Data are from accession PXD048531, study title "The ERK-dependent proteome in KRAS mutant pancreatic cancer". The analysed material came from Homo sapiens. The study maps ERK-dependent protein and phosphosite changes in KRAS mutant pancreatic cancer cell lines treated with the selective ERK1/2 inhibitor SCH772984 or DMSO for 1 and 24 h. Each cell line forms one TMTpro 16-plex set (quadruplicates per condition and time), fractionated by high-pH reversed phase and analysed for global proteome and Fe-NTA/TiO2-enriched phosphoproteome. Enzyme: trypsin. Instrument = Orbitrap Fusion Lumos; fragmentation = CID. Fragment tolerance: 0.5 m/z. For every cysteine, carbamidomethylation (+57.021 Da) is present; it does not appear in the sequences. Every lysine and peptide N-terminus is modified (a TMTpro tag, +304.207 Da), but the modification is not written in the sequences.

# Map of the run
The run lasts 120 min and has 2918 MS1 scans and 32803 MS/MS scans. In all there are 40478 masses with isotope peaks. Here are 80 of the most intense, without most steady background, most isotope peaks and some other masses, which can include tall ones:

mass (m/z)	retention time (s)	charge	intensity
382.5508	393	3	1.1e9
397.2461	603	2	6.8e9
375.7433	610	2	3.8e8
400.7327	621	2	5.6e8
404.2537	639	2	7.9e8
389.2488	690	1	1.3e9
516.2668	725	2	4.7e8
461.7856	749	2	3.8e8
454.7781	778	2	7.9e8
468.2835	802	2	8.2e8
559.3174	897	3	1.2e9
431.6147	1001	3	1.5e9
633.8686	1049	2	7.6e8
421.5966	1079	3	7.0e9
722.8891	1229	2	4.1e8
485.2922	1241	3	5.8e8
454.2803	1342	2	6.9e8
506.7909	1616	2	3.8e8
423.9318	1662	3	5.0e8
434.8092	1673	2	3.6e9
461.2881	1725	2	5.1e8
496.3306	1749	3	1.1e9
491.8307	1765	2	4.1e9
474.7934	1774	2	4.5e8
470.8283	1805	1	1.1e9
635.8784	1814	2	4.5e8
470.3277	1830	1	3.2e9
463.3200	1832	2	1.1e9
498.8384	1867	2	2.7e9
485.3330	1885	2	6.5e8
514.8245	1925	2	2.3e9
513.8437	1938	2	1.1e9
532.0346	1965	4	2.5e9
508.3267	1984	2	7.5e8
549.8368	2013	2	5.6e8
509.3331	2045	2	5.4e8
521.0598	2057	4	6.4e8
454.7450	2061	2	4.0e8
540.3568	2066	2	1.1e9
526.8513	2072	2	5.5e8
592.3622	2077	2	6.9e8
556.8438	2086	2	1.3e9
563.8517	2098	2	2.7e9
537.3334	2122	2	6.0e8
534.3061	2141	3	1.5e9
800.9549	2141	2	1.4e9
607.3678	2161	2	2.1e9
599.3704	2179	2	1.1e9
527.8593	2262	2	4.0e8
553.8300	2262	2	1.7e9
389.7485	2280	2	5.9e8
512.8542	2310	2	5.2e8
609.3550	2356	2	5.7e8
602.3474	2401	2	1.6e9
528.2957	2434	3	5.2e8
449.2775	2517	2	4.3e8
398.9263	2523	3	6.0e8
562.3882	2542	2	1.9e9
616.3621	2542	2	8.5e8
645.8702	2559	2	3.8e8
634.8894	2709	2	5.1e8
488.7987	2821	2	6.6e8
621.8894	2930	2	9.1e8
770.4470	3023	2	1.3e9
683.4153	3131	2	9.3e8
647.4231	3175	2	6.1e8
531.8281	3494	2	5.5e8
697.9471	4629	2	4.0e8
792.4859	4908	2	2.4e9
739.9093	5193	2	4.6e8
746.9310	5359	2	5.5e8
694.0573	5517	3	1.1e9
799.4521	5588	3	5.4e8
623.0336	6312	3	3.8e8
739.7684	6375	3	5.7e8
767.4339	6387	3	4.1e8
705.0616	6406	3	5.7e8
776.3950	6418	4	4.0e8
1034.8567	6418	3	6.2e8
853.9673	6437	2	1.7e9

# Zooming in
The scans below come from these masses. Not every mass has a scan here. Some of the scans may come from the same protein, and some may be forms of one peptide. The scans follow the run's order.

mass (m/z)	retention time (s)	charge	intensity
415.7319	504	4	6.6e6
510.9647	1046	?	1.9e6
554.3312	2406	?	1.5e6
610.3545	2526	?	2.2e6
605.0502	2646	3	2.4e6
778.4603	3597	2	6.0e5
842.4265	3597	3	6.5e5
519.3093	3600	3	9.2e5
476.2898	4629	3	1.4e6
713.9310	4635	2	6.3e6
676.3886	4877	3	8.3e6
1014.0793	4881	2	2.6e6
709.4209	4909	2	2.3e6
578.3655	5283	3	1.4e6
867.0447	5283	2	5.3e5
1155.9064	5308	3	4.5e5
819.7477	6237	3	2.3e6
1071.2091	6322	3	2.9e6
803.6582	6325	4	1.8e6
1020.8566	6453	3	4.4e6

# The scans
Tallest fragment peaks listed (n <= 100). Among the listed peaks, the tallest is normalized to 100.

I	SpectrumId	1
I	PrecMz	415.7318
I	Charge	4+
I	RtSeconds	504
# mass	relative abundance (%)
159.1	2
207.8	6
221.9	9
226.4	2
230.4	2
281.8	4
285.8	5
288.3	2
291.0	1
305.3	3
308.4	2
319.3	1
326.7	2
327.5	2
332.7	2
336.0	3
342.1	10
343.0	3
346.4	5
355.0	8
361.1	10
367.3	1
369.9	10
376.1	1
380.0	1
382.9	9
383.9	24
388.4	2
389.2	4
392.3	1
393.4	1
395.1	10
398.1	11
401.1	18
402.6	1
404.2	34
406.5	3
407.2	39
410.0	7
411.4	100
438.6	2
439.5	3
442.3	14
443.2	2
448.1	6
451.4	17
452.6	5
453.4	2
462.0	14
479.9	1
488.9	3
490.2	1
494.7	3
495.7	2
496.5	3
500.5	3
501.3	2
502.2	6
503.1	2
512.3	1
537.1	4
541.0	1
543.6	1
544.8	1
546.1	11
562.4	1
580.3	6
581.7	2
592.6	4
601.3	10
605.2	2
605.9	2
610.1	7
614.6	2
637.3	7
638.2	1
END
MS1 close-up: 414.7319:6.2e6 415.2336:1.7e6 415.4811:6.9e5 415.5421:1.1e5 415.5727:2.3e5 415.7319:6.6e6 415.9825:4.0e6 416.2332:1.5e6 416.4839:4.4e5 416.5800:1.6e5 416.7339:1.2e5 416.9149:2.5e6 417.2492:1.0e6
Fragment assignments: 451.4 = y1 +K; 580.3 = y2 +E; 637.3 = y3 +G; 369.9 = y4 2+ +T; 488.9 = y6 2+ +TH; 546.1 = y7 2+ +N; 407.2 = y8 3+ +Q; 442.3 = b1 +H; 221.9 = b1 2+; 462.0 = b5 2+; 342.1 = b6 3+ +T; 404.2 = b8 3+ +GE; 411.4 = precursor-H2O 4+; 443.2 = b1 M+1; 452.6 = y1 M+1; 638.2 = y3 M+1
Candidate: HQNTHTGEK (prob. 99%)
Source protein: Zinc finger protein OZF (ZNF146, Q15072) (or a close relative)

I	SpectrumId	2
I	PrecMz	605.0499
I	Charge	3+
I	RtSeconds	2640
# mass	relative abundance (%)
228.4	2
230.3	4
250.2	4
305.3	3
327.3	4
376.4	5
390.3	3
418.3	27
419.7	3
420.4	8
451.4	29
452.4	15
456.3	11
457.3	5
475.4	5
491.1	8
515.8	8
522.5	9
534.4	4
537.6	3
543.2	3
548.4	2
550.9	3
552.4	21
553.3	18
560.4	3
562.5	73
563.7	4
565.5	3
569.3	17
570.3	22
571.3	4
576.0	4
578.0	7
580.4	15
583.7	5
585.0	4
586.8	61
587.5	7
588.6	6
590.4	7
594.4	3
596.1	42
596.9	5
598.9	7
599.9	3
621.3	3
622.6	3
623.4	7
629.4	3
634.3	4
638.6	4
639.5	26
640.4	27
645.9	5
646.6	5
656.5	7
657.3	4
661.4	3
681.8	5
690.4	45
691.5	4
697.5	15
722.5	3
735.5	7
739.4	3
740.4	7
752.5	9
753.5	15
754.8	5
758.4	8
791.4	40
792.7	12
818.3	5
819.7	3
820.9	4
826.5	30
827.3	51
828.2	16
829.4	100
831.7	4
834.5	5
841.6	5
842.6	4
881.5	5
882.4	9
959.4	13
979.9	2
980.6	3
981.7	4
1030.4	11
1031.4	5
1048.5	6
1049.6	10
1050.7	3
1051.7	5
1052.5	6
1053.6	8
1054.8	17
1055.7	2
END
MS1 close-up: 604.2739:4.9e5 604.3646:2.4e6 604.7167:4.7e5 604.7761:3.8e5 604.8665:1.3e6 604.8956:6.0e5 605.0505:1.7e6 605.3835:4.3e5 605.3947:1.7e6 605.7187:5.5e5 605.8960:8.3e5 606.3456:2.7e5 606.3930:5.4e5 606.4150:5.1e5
Fragment assignments: 451.4 = y1 +K; 522.5 = y2 +A; 690.4 = y4 +PA; 697.5 = y8 2+; 420.4 = b1 +D; 634.3 = b3 +TL
Candidate: DTLGKPAAK (prob. 98%)
Source protein: Protein O-glucosyltransferase 1 (POGLUT1, Q8NBL1)

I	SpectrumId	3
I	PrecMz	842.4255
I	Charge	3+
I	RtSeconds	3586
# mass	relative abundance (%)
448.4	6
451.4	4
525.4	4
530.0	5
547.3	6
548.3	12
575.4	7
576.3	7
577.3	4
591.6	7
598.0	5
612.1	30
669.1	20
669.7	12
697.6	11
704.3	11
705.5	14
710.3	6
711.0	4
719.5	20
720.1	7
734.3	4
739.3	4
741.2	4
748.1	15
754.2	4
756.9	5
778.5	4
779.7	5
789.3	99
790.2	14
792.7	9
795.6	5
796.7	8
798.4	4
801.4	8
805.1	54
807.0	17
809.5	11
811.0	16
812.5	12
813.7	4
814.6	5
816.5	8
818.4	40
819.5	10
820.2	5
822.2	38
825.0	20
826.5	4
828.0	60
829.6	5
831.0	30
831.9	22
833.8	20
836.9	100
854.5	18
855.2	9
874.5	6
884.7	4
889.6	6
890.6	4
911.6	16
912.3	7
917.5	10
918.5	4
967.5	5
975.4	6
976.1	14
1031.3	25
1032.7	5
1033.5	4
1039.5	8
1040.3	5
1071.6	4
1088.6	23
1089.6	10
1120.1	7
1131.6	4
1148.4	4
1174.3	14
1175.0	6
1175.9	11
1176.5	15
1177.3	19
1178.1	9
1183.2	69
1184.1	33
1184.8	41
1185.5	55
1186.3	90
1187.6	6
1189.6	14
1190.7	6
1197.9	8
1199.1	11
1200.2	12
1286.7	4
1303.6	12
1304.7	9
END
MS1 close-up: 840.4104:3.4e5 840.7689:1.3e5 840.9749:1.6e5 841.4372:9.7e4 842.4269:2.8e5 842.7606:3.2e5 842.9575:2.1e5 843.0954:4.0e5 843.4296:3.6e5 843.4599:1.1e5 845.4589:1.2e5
Fragment assignments: 576.3 = y4; 704.3 = y5 +Q; 818.4 = y6 +N; 917.5 = y7 +V; 1088.6 = y9 +GN; 1189.6 = y10 +T; 1303.6 = y11 +N; 705.5 = b3 +RFP; 612.1 = b7 2+; 669.1 = b8 2+ +N; 719.5 = b9 2+ +T; 748.1 = b10 2+ +G; 805.1 = b11 2+ +N; 854.5 = b12 2+ +V; 1039.5 = b15 2+ +NQQ; 1176.5 = b17 2+ +CI; 801.4 = y6-NH3; 819.5 = y6 M+1; 918.5 = y7 M+1; 1089.6 = y9 M+1; 1190.7 = y10 M+1; 1304.7 = y11 M+1
Candidate: RFPWTTENTGNVNQQCIR (prob. 99%)
Source protein: cGMP-specific 3',5'-cyclic phosphodiesterase (PDE5A, O76074)

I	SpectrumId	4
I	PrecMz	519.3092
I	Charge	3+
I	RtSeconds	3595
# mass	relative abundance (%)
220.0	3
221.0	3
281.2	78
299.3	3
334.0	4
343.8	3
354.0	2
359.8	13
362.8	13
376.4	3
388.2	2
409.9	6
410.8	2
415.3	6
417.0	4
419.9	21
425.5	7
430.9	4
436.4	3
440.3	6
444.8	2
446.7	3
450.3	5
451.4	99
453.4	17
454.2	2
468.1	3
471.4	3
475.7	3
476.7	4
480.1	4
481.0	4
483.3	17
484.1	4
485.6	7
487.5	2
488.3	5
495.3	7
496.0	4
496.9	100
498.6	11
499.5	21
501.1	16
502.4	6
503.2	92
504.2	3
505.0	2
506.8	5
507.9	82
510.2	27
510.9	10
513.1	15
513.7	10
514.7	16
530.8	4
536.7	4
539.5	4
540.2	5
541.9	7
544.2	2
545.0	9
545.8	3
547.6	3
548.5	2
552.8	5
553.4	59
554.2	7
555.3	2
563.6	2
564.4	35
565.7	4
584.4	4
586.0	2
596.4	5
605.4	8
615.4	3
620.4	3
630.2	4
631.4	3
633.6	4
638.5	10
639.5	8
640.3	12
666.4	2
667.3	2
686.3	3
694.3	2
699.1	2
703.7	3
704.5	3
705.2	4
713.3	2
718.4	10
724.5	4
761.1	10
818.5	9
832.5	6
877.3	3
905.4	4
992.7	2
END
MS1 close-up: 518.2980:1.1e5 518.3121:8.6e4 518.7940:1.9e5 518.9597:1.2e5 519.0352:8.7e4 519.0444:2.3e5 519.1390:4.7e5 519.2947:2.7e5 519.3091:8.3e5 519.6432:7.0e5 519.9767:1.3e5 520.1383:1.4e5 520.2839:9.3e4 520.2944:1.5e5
Fragment assignments: 451.4 = y1 +K; 564.4 = y2 +L; 724.5 = y3 +C; 362.8 = y3 2+; 419.9 = y4 2+ +N; 376.4 = b1 +A; 605.4 = b4 +SAA; 718.4 = b5 +L; 359.8 = b5 2+; 832.5 = b6 +N; 992.7 = b7 +C; 496.9 = b7 2+; 553.4 = b8 2+ +L; 513.7 = precursor-H2O 3+
Candidate: ASAALNCLK (prob. 90%); else EIERCIK (prob. 5%)
Source protein: Rapamycin-insensitive companion of mTOR (RICTOR, Q6R327)

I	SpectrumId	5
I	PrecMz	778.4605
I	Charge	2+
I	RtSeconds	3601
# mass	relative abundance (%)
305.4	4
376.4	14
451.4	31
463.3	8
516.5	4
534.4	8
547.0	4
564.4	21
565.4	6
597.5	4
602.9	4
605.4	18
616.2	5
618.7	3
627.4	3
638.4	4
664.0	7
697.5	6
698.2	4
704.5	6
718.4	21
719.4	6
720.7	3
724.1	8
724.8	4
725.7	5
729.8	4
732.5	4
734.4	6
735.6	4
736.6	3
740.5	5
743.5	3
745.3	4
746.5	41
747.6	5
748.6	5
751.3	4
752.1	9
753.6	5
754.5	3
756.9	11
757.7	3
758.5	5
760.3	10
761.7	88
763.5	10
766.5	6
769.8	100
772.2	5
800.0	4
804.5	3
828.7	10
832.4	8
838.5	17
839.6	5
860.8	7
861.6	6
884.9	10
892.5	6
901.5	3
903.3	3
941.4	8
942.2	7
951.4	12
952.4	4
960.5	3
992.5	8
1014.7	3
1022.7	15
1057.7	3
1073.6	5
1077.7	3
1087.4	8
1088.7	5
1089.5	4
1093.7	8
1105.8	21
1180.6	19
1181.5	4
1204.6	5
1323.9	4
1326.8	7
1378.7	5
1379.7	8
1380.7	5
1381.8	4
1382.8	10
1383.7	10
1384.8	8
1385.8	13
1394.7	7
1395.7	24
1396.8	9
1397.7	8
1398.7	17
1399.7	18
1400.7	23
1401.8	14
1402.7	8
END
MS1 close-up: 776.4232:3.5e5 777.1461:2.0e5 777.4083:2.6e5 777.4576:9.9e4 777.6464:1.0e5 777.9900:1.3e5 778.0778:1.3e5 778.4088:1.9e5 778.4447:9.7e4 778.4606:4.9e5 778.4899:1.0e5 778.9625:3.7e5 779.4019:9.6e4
The same neutral mass as scan 4, at another charge and at about the same time. Shared peaks include scan 4's b1, b4, b5, b7, y1 and y2.
Fragment assignments: 451.4 = y1 +K; 564.4 = y2 +L; 838.5 = y4 +NC; 951.4 = y5 +L; 1022.7 = y6 +A; 1093.7 = y7 +A; 1180.6 = y8 +S; 376.4 = b1 +A; 463.3 = b2 +S; 534.4 = b3 +A; 605.4 = b4 +A; 718.4 = b5 +L; 992.5 = b7 +NC; 1105.8 = b8 +L; 1088.7 = b8-NH3; 769.8 = precursor-H2O 2+; 565.4 = y2 M+1; 719.4 = b5 M+1; 839.6 = y4 M+1; 952.4 = y5 M+1; 1089.5 = b8-NH3 M+1; 1181.5 = y8 M+1
Candidate: ASAALNCLK (prob. 99%)
Source protein: Rapamycin-insensitive companion of mTOR (RICTOR, Q6R327)

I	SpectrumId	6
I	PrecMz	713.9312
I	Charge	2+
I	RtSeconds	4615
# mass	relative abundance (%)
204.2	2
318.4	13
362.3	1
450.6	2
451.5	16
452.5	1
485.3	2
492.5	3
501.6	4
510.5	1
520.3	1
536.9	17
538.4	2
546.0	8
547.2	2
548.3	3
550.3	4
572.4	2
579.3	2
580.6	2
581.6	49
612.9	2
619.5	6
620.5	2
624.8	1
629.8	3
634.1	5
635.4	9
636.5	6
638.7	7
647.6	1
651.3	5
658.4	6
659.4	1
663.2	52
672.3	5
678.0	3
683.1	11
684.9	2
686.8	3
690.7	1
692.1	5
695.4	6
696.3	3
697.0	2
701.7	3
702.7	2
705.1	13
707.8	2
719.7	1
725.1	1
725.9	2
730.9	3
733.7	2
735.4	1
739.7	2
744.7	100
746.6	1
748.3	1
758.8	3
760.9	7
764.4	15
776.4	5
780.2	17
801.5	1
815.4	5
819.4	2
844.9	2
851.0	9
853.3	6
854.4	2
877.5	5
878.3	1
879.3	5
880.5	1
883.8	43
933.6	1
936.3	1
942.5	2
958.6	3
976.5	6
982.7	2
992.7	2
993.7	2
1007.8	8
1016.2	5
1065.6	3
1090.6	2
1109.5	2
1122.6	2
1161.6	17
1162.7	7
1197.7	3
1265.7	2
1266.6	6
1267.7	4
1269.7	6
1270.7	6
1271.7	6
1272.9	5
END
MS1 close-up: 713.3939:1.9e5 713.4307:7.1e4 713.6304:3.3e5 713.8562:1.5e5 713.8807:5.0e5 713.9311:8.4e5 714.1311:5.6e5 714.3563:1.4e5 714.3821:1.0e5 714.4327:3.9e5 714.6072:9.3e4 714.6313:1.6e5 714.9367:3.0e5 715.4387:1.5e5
Fragment assignments: 451.5 = y1 +K; 550.3 = y2 +V; 651.3 = y3 +T; 764.4 = y4 +L; 1065.6 = y6 +WD; 548.3 = b2 +GW; 663.2 = b3 +D; 776.4 = b4 +L; 877.5 = b5 +T; 976.5 = b6 +V; 958.6 = b6-H2O; 635.4 = a3; 705.1 = precursor-H2O 2+; 452.5 = y1 M+1; 878.3 = b5 M+1
Candidate: GWDLTVK (prob. 98%)
Source protein: Ubiquitin-like protein ISG15 (ISG15, P05161)

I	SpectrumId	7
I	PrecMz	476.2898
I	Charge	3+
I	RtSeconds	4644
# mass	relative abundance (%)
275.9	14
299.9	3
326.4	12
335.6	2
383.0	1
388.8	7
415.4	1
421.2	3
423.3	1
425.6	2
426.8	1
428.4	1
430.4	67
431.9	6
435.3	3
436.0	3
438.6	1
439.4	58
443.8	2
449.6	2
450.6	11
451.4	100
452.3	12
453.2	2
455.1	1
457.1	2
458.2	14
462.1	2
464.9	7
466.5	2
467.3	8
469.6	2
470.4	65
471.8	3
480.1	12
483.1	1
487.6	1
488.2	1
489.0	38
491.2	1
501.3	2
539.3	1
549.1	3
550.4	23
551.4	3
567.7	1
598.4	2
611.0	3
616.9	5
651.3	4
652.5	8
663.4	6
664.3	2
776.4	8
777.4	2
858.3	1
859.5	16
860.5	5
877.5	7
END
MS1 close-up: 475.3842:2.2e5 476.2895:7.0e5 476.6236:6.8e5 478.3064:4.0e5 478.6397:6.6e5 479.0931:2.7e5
The same neutral mass as scan 6, in a different charge state and at about the same time. The peaks in common include that scan's b3, b4, b5, y1, y2 and y3.
Fragment assignments: 451.4 = y1 +K; 550.4 = y2 +V; 275.9 = y2 2+; 651.3 = y3 +T; 326.4 = y3 2+; 663.4 = b3 +GWD; 776.4 = b4 +L; 388.8 = b4 2+; 877.5 = b5 +T; 439.4 = b5 2+; 489.0 = b6 2+ +V; 859.5 = b5-H2O; 430.4 = b5-H2O 2+; 470.4 = precursor-H2O 3+; 452.3 = y1 M+1; 551.4 = y2 M+1; 664.3 = b3 M+1; 777.4 = b4 M+1; 860.5 = b5-H2O M+1
Candidate: GWDLTVK (prob. 90%)
Source protein: Ubiquitin-like protein ISG15 (ISG15, P05161)

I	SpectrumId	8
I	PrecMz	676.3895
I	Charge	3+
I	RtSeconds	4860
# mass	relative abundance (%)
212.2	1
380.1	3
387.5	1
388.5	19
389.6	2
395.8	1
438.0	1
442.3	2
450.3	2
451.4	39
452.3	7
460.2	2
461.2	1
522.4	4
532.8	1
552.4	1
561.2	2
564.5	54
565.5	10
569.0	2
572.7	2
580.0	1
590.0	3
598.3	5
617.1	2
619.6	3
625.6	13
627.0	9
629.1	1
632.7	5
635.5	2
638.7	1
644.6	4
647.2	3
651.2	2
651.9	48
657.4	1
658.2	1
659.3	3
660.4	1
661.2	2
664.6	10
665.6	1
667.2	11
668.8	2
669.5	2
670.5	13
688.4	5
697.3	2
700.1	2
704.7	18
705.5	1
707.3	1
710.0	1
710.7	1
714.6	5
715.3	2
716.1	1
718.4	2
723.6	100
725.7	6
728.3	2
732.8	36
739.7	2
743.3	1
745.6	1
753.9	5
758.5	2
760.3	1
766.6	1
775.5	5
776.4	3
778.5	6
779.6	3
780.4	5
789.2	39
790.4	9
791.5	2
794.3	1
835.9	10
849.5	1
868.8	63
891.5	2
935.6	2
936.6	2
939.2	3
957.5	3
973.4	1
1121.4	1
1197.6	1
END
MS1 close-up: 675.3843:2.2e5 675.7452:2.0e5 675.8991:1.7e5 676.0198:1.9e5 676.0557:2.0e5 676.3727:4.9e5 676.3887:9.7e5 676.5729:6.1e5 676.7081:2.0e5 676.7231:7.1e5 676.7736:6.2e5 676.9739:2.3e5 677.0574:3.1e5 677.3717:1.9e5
Fragment assignments: 451.4 = y1 +K; 564.5 = y2 +L; 778.5 = y4 +TI; 569.0 = y8 2+; 619.6 = y9 2+ +T; 590.0 = b9 2+; 625.6 = b10 2+ +A; 732.8 = b12 2+ +TI; 789.2 = b13 2+ +L; 723.6 = b12-H2O 2+; 670.5 = precursor-H2O 3+; 452.3 = y1 M+1; 565.5 = y2 M+1; 779.6 = y4 M+1
Candidate: GDVTITN(+0.98)DGATILK (prob. 95%)
Source protein: T-complex protein 1 subunit alpha (TCP1, P17987) (or a close relative)

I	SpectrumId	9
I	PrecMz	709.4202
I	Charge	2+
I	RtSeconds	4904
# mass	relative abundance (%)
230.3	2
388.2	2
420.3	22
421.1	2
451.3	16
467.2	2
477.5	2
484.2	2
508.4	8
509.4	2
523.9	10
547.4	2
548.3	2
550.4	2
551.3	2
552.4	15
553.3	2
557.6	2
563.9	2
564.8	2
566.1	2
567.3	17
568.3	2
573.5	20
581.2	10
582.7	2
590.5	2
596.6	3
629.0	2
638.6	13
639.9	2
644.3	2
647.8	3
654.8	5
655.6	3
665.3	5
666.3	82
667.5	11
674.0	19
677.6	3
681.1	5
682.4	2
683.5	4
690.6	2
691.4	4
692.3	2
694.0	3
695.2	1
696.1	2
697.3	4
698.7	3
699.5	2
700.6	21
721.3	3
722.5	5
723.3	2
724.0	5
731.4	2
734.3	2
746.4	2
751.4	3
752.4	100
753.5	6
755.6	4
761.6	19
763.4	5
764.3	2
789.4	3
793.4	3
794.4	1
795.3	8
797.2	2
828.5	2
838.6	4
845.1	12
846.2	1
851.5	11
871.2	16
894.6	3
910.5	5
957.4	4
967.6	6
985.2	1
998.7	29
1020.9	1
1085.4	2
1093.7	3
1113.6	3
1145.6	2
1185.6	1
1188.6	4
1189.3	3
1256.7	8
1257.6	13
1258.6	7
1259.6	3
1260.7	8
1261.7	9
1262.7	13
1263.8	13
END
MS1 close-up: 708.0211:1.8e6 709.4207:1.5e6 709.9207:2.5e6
Fragment assignments: 451.3 = y1 +K; 508.4 = y2 +G; 752.4 = y4 +PF; 851.5 = y5 +V; 998.7 = y6 +F; 420.3 = b1 +D; 567.3 = b2 +F; 666.3 = b3 +V; 763.4 = b4 +P; 910.5 = b5 +F; 967.6 = b6 +G; 700.6 = precursor-H2O 2+; 509.4 = y2 M+1; 568.3 = b2 M+1; 667.5 = b3 M+1; 753.5 = y4 M+1; 764.3 = b4 M+1
Candidate: DFVPFGK (prob. 99%)
Source protein: Solute carrier family 4 member 11 (SLC4A11, Q8NBS3)

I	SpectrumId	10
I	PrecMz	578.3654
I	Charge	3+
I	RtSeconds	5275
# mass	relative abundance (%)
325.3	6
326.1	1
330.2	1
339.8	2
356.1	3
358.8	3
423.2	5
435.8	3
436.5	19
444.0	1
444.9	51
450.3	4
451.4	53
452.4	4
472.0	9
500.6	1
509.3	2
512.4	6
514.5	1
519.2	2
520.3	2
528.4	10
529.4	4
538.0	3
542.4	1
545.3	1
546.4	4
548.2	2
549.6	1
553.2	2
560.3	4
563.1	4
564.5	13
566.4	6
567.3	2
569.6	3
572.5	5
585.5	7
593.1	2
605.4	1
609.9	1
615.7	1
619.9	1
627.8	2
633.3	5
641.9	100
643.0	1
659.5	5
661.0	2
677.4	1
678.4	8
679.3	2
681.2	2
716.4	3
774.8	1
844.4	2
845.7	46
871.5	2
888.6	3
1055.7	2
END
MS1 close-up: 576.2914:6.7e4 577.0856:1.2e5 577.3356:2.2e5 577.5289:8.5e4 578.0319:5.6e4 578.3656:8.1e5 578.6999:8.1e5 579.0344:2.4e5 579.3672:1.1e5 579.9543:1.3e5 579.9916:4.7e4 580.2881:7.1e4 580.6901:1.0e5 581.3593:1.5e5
Fragment assignments: 451.4 = y1 +K; 564.5 = y2 +I; 678.4 = y3 +N; 339.8 = y3 2+; 888.6 = y5 +PL; 444.9 = y5 2+; 538.0 = y7 2+ +GE; 659.5 = b4; 716.4 = b5 +G; 358.8 = b5 2+; 845.7 = b6 +E; 423.2 = b6 2+; 472.0 = b7 2+ +P; 1055.7 = b8 +L; 641.9 = b10 2+ +NI; 436.5 = y5-NH3 2+; 528.4 = b3-H2O or b8 2+; 452.4 = y1 M+1; 679.3 = y3 M+1
Candidate: VAALGEPLNIK (prob. 99%)
Source protein: cGMP-specific 3',5'-cyclic phosphodiesterase (PDE5A, O76074)

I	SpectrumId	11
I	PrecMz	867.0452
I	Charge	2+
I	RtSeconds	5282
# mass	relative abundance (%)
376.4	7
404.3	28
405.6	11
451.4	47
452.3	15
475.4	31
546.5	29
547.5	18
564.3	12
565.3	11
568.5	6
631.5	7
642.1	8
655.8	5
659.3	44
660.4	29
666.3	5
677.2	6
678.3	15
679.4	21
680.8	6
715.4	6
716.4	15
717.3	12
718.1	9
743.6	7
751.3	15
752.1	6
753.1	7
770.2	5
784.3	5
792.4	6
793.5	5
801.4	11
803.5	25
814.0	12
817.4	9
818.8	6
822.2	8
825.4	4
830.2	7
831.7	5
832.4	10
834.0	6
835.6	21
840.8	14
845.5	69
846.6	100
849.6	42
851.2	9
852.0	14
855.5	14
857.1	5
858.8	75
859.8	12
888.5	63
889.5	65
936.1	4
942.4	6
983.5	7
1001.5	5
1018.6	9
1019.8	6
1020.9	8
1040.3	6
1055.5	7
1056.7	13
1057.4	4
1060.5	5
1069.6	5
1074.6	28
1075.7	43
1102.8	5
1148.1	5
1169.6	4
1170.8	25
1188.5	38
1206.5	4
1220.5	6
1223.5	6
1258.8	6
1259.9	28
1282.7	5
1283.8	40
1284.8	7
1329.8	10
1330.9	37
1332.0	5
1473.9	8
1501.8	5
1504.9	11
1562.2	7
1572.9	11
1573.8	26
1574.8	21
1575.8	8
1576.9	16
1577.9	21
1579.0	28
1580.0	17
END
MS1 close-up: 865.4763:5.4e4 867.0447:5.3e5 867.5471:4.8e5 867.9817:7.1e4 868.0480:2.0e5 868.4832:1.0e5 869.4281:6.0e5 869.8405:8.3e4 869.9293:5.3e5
The same neutral mass as scan 10, in a different charge state and at about the same time. Shared peaks include scan 10's b4, b5, b6, y1, y2, y3 and y5.
Fragment assignments: 451.4 = y1 +K; 564.3 = y2 +I; 678.3 = y3 +N; 888.5 = y5 +PL; 1074.6 = y7 +GE; 1258.8 = y9 +AL; 1329.8 = y10 +A; 404.3 = b1 +V; 475.4 = b2 +A; 546.5 = b3 +A; 659.3 = b4 +L; 716.4 = b5 +G; 845.5 = b6 +E; 942.4 = b7 +P; 1282.7 = b10 +LNI; 1056.7 = y7-H2O; 1170.8 = y8-NH3; 376.4 = a1; 631.5 = a4; 452.3 = y1 M+1
Candidate: VAALGEPLNIK (prob. 99%)
Source protein: cGMP-specific 3',5'-cyclic phosphodiesterase (PDE5A, O76074)

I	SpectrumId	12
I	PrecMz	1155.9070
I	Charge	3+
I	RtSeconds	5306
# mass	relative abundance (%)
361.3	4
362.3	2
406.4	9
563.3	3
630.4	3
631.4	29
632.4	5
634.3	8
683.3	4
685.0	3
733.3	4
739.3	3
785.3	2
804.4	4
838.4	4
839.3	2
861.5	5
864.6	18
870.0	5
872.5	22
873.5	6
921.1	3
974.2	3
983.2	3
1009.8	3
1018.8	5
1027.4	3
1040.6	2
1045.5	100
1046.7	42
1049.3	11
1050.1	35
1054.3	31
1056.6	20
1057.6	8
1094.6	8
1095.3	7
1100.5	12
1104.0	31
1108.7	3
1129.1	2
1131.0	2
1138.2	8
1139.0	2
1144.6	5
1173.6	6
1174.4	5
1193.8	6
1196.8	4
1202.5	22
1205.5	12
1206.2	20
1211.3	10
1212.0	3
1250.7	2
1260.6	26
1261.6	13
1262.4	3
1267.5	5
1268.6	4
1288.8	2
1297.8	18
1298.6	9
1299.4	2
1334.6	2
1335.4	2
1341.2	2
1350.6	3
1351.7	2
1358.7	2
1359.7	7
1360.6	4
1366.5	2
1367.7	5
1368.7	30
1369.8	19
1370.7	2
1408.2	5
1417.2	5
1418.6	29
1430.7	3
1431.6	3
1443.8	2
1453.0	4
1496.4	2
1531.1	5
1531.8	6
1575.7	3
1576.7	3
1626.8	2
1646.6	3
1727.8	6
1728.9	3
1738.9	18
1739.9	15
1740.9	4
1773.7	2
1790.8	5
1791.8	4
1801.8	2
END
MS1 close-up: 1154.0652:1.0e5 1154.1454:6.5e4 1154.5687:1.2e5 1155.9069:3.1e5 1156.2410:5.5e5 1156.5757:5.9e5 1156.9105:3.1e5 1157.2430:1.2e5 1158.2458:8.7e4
Fragment assignments: 361.3 = y2 +WR; 563.3 = y4 +SD; 634.3 = y5 +A; 733.3 = y6 +V; 804.4 = y7 +A; 1045.5 = y10 +PGS; 1173.6 = y11 +Q; 1260.6 = y12 +S; 1359.7 = y13 +V; 1430.7 = y14 +A; 1727.8 = y17 +PEA; 864.6 = y17 2+; 921.1 = y18 2+ +L; 1049.3 = y20 2+ +PC; 1100.5 = y21 2+ +T; 1205.5 = y23 2+ +PN; 1297.8 = y25 2+ +PS; 1418.6 = y28 2+ +PGS; 406.4 = b1 +T; 631.4 = b3 +PQ; 872.5 = b6 +PGS; 1056.6 = b8 +PS; 1368.7 = b11 +PNT; 1738.9 = b14 +PCL; 983.2 = b16 2+ +PE; 1054.3 = b18 2+ +AA; 1104.0 = b19 2+ +V; 1211.3 = b21 2+ +SQ; 1094.6 = b19-H2O 2+; 632.4 = b3 M+1; 873.5 = b6 M+1; 1046.7 = y10 M+1; 1057.6 = b8 M+1; 1174.4 = y11 M+1; 1261.6 = y12 M+1; 1360.6 = y13 M+1; 1431.6 = y14 M+1; 1728.9 = y17 M+1; 1739.9 = b14 M+1
Candidate: TPQPGSPSPNTPCLPEAAVSQPGSAVASDWR (prob. 99%)
Source protein: Telomere length regulation protein TEL2 homolog (TELO2, Q9Y4R8)

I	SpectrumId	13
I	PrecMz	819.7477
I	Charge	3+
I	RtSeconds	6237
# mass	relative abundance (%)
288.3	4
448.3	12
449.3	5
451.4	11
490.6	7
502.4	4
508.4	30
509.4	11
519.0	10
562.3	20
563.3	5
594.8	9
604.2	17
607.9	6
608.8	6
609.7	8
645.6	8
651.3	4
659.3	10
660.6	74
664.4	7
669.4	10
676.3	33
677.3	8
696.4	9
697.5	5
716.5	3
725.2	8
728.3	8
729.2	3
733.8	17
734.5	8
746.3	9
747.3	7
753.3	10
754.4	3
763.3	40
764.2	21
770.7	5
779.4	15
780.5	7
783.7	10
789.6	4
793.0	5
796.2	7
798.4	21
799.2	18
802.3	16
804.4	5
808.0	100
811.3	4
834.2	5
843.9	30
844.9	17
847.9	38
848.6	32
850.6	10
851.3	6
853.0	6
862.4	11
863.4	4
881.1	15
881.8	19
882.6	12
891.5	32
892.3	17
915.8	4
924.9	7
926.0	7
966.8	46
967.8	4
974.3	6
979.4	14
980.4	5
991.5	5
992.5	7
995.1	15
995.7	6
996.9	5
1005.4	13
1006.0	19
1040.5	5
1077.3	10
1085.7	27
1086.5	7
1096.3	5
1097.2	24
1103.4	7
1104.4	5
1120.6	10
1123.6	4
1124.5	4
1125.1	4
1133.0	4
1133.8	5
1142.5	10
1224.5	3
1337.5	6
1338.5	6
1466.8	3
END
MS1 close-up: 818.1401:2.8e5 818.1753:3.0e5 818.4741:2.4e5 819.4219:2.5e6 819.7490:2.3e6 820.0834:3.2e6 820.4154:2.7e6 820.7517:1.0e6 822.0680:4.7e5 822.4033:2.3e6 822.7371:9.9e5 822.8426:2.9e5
Fragment assignments: 288.3 = y2 +IR; 448.3 = y3 +C; 562.3 = y4 +N; 676.3 = y5 +N; 763.3 = y6 +S; 862.4 = y7 +V; 991.5 = y8 +E; 1120.6 = y9 +E; 804.4 = y14 2+; 779.4 = b4; 850.6 = b5 +A; 979.4 = b6 +E; 1123.6 = b8 +GS; 669.4 = b10 2+ +TL; 1466.8 = b11 +E; 733.8 = b11 2+; 798.4 = b12 2+ +E; 847.9 = b13 2+ +V; 891.5 = b14 2+ +S; 1005.4 = b16 2+ +NN; 1085.7 = b17 2+ +C; 1142.5 = b18 2+ +I; 746.3 = y6-NH3; 660.6 = b10-H2O 2+; 882.6 = b14-H2O 2+; 563.3 = y4 M+1; 677.3 = y5 M+1; 764.2 = y6 M+1; 780.5 = b4 M+1; 863.4 = y7 M+1; 980.4 = b6 M+1
Candidate: LFDVAEGSTLEEVSNNCIR (prob. 99%)
Source protein: cGMP-specific 3',5'-cyclic phosphodiesterase (PDE5A, O76074)

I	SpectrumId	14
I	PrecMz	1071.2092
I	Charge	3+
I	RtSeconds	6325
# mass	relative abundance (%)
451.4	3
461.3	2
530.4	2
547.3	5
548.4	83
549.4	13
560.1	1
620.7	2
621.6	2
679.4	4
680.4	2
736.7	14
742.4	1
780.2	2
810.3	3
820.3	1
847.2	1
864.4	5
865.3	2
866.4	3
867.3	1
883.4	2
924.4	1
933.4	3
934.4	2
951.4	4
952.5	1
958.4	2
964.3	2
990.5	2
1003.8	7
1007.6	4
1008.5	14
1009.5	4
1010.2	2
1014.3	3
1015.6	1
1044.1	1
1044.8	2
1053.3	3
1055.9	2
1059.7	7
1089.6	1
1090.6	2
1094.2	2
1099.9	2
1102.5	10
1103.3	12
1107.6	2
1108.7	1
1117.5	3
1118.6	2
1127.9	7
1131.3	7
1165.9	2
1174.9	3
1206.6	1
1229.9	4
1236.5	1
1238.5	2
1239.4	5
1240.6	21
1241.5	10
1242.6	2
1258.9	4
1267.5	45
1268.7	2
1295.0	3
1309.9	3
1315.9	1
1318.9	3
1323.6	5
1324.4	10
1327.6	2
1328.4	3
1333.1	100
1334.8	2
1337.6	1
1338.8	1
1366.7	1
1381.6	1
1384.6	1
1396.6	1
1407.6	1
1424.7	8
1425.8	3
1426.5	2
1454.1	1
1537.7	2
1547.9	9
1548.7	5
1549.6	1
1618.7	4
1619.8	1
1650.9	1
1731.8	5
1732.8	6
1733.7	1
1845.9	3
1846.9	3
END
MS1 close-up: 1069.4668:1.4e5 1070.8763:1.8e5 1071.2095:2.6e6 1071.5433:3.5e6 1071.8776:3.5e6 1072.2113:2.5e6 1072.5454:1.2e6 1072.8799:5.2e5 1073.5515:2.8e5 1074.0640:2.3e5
Fragment assignments: 451.4 = y1 +K; 548.4 = y2 +P; 679.4 = y3 +M; 736.7 = y4 +G; 864.4 = y5 +Q; 951.4 = y6 +S; 1008.5 = y7 +G; 1107.6 = y8 +V; 883.4 = b5; 1014.3 = b6 +M; 1240.6 = b8 +LI; 1547.9 = b11 +SGY; 1618.7 = b12 +A; 1731.8 = b13 +L; 1845.9 = b14 +N; 1053.3 = b16 2+ +CV; 1102.5 = b17 2+ +V; 1131.3 = b18 2+ +G; 1267.5 = b21 2+ +SQG; 1323.6 = b22-H2O 2+; 1324.4 = b22-NH3 2+; 549.4 = y2 M+1; 680.4 = y3 M+1; 865.3 = y5 M+1; 952.5 = y6 M+1; 1009.5 = y7 M+1; 1108.7 = y8 M+1; 1241.5 = b8 M+1; 1548.7 = b11 M+1; 1619.8 = b12 M+1; 1732.8 = b13 M+1; 1846.9 = b14 M+1
Candidate: SQM(+15.99)ESMLISGYALNCVVGSQGMPK (prob. 70%); else SQMESM(+15.99)LISGYALNCVVGSQGMPK (prob. 30%)
Source protein: T-complex protein 1 subunit alpha (TCP1, P17987)

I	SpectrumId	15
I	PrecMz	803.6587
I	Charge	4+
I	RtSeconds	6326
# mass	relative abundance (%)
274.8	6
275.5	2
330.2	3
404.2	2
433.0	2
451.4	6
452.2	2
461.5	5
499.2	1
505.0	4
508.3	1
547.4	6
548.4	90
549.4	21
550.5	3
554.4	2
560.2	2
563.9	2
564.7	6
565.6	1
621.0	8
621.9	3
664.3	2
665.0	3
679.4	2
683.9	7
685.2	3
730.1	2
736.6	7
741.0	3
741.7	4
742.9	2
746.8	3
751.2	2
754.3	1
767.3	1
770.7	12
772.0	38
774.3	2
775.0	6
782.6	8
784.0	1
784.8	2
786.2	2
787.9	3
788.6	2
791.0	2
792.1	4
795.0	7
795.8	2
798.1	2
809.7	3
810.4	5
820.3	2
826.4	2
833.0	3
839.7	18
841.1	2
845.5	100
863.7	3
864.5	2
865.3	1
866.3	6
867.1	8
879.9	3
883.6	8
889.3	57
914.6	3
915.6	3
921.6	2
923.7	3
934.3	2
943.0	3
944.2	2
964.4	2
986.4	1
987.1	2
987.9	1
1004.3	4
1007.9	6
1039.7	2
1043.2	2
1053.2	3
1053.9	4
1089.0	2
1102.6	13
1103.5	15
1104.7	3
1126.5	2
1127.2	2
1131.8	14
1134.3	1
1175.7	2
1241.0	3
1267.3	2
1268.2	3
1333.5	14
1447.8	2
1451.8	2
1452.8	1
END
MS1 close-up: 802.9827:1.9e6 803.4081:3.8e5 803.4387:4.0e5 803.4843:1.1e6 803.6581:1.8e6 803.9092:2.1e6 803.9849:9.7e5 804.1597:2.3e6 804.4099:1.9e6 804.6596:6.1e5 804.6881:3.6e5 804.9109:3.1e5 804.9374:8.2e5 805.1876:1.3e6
Fragment assignments: 451.4 = y1 +K; 548.4 = y2 +P; 274.8 = y2 2+; 736.6 = y4 +GM; 505.0 = y7 2+ +GSQ; 741.0 = y11 2+; 833.0 = y13 2+ +AL; 943.0 = y15 2+ +GY; 883.6 = b5; 923.7 = b14 2+; 1053.2 = b16 2+ +CV; 1102.6 = b17 2+ +V; 1267.3 = b21 2+; 549.4 = y2 M+1
Candidate: SQM(+15.99)ESMLISGYALNCVVGSQGMPK (prob. 75%); else SQMESM(+15.99)LISGYALNCVVGSQGMPK (prob. 25%)
Source protein: T-complex protein 1 subunit alpha (TCP1, P17987)

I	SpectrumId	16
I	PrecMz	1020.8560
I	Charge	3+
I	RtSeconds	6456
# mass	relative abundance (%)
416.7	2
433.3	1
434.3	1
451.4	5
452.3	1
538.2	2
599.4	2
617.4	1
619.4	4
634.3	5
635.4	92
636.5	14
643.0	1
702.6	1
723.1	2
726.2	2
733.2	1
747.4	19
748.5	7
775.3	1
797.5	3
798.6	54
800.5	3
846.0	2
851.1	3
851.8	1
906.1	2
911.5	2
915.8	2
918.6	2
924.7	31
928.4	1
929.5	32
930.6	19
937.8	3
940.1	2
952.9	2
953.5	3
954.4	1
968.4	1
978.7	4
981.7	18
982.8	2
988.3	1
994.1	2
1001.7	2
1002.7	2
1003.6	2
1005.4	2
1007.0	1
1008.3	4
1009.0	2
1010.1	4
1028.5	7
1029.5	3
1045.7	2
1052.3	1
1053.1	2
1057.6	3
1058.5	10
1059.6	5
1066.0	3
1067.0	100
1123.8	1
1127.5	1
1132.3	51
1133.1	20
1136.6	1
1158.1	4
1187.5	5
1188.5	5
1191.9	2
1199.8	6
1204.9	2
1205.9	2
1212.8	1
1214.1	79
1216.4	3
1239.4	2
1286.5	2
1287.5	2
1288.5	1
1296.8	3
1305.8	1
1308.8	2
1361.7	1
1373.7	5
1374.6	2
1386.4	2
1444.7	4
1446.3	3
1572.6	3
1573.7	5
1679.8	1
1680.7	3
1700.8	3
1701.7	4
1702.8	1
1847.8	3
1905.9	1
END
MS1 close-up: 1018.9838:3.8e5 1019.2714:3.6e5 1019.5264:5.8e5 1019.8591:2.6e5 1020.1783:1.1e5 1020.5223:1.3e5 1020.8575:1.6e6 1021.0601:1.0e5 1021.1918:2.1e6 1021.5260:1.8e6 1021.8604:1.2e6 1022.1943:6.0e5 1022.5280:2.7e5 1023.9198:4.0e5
Fragment assignments: 451.4 = y1 +K; 538.2 = y2 +S; 635.4 = y3 +P; 798.6 = y4 +Y; 929.5 = y5 +M; 1028.5 = y6 +V; 937.8 = y14 2+; 619.4 = b2 +QW; 747.4 = b3 +Q; 1058.5 = b6 +PDV; 1187.5 = b7 +E; 1373.7 = b8 +W; 1444.7 = b9 +A; 1572.6 = b10 +Q; 1700.8 = b11 +Q; 851.1 = b11 2+; 1847.8 = b12 +F; 924.7 = b12 2+; 981.7 = b14 2+ +GG; 1067.0 = b16 2+ +AV; 1132.3 = b17 2+ +M; 1057.6 = b16-H2O 2+; 1296.8 = b20-H2O 2+; 452.3 = y1 M+1; 636.5 = y3 M+1; 748.5 = b3 M+1; 930.6 = y5 M+1; 1029.5 = y6 M+1; 1059.6 = b6 M+1; 1188.5 = b7 M+1; 1374.6 = b8 M+1
Candidate: QWQPDVEWAQQFGGAVMYPSK (prob. 99%)
Source protein: NADH dehydrogenase [ubiquinone] iron-sulfur protein 2, mitochondrial (NDUFS2, O75306)

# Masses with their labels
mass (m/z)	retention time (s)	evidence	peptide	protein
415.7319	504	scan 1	HQNTHTGEK	ZNF146 (or a close relative)
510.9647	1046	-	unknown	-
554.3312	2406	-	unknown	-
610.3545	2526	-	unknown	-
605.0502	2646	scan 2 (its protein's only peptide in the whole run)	DTLGKPAAK	POGLUT1 (rests on one peptide)
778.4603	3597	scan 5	ASAALNCLK	RICTOR
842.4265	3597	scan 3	RFPWTTENTGNVNQQCIR	PDE5A
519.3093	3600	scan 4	ASAALNCLK	RICTOR
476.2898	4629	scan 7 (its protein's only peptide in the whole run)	GWDLTVK	ISG15 (rests on one peptide)
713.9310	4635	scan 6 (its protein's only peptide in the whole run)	GWDLTVK	ISG15 (rests on one peptide)
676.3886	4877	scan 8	GDVTITN(+0.98)DGATILK	TCP1 (or a close relative)
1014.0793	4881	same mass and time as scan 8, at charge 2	GDVTITN(+0.98)DGATILK	TCP1 (or a close relative)
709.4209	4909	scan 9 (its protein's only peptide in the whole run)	DFVPFGK	SLC4A11 (rests on one peptide)
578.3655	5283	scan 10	VAALGEPLNIK	PDE5A
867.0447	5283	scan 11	VAALGEPLNIK	PDE5A
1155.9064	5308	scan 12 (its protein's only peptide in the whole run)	TPQPGSPSPNTPCLPEAAVSQPGSAVASDWR	TELO2 (rests on one peptide)
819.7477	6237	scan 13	LFDVAEGSTLEEVSNNCIR	PDE5A
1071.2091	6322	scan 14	SQM(+15.99)ESMLISGYALNCVVGSQGMPK (site uncertain)	TCP1
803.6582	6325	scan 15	SQM(+15.99)ESMLISGYALNCVVGSQGMPK (site uncertain)	TCP1
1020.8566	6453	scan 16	QWQPDVEWAQQFGGAVMYPSK	NDUFS2

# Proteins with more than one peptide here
- Scans 3, 10, 11 and 13: 3 peptides of cGMP-specific 3',5'-cyclic phosphodiesterase (PDE5A, O76074). These scans cover residues 204-222, 233-243 and 432-449 of its 875 residues.
- Scans 8, 14 and 15: 2 peptides of T-complex protein 1 subunit alpha (TCP1, P17987). These scans cover residues 50-63 and 204-227 of its 556 residues. 1 of the peptides could also come from a close relative.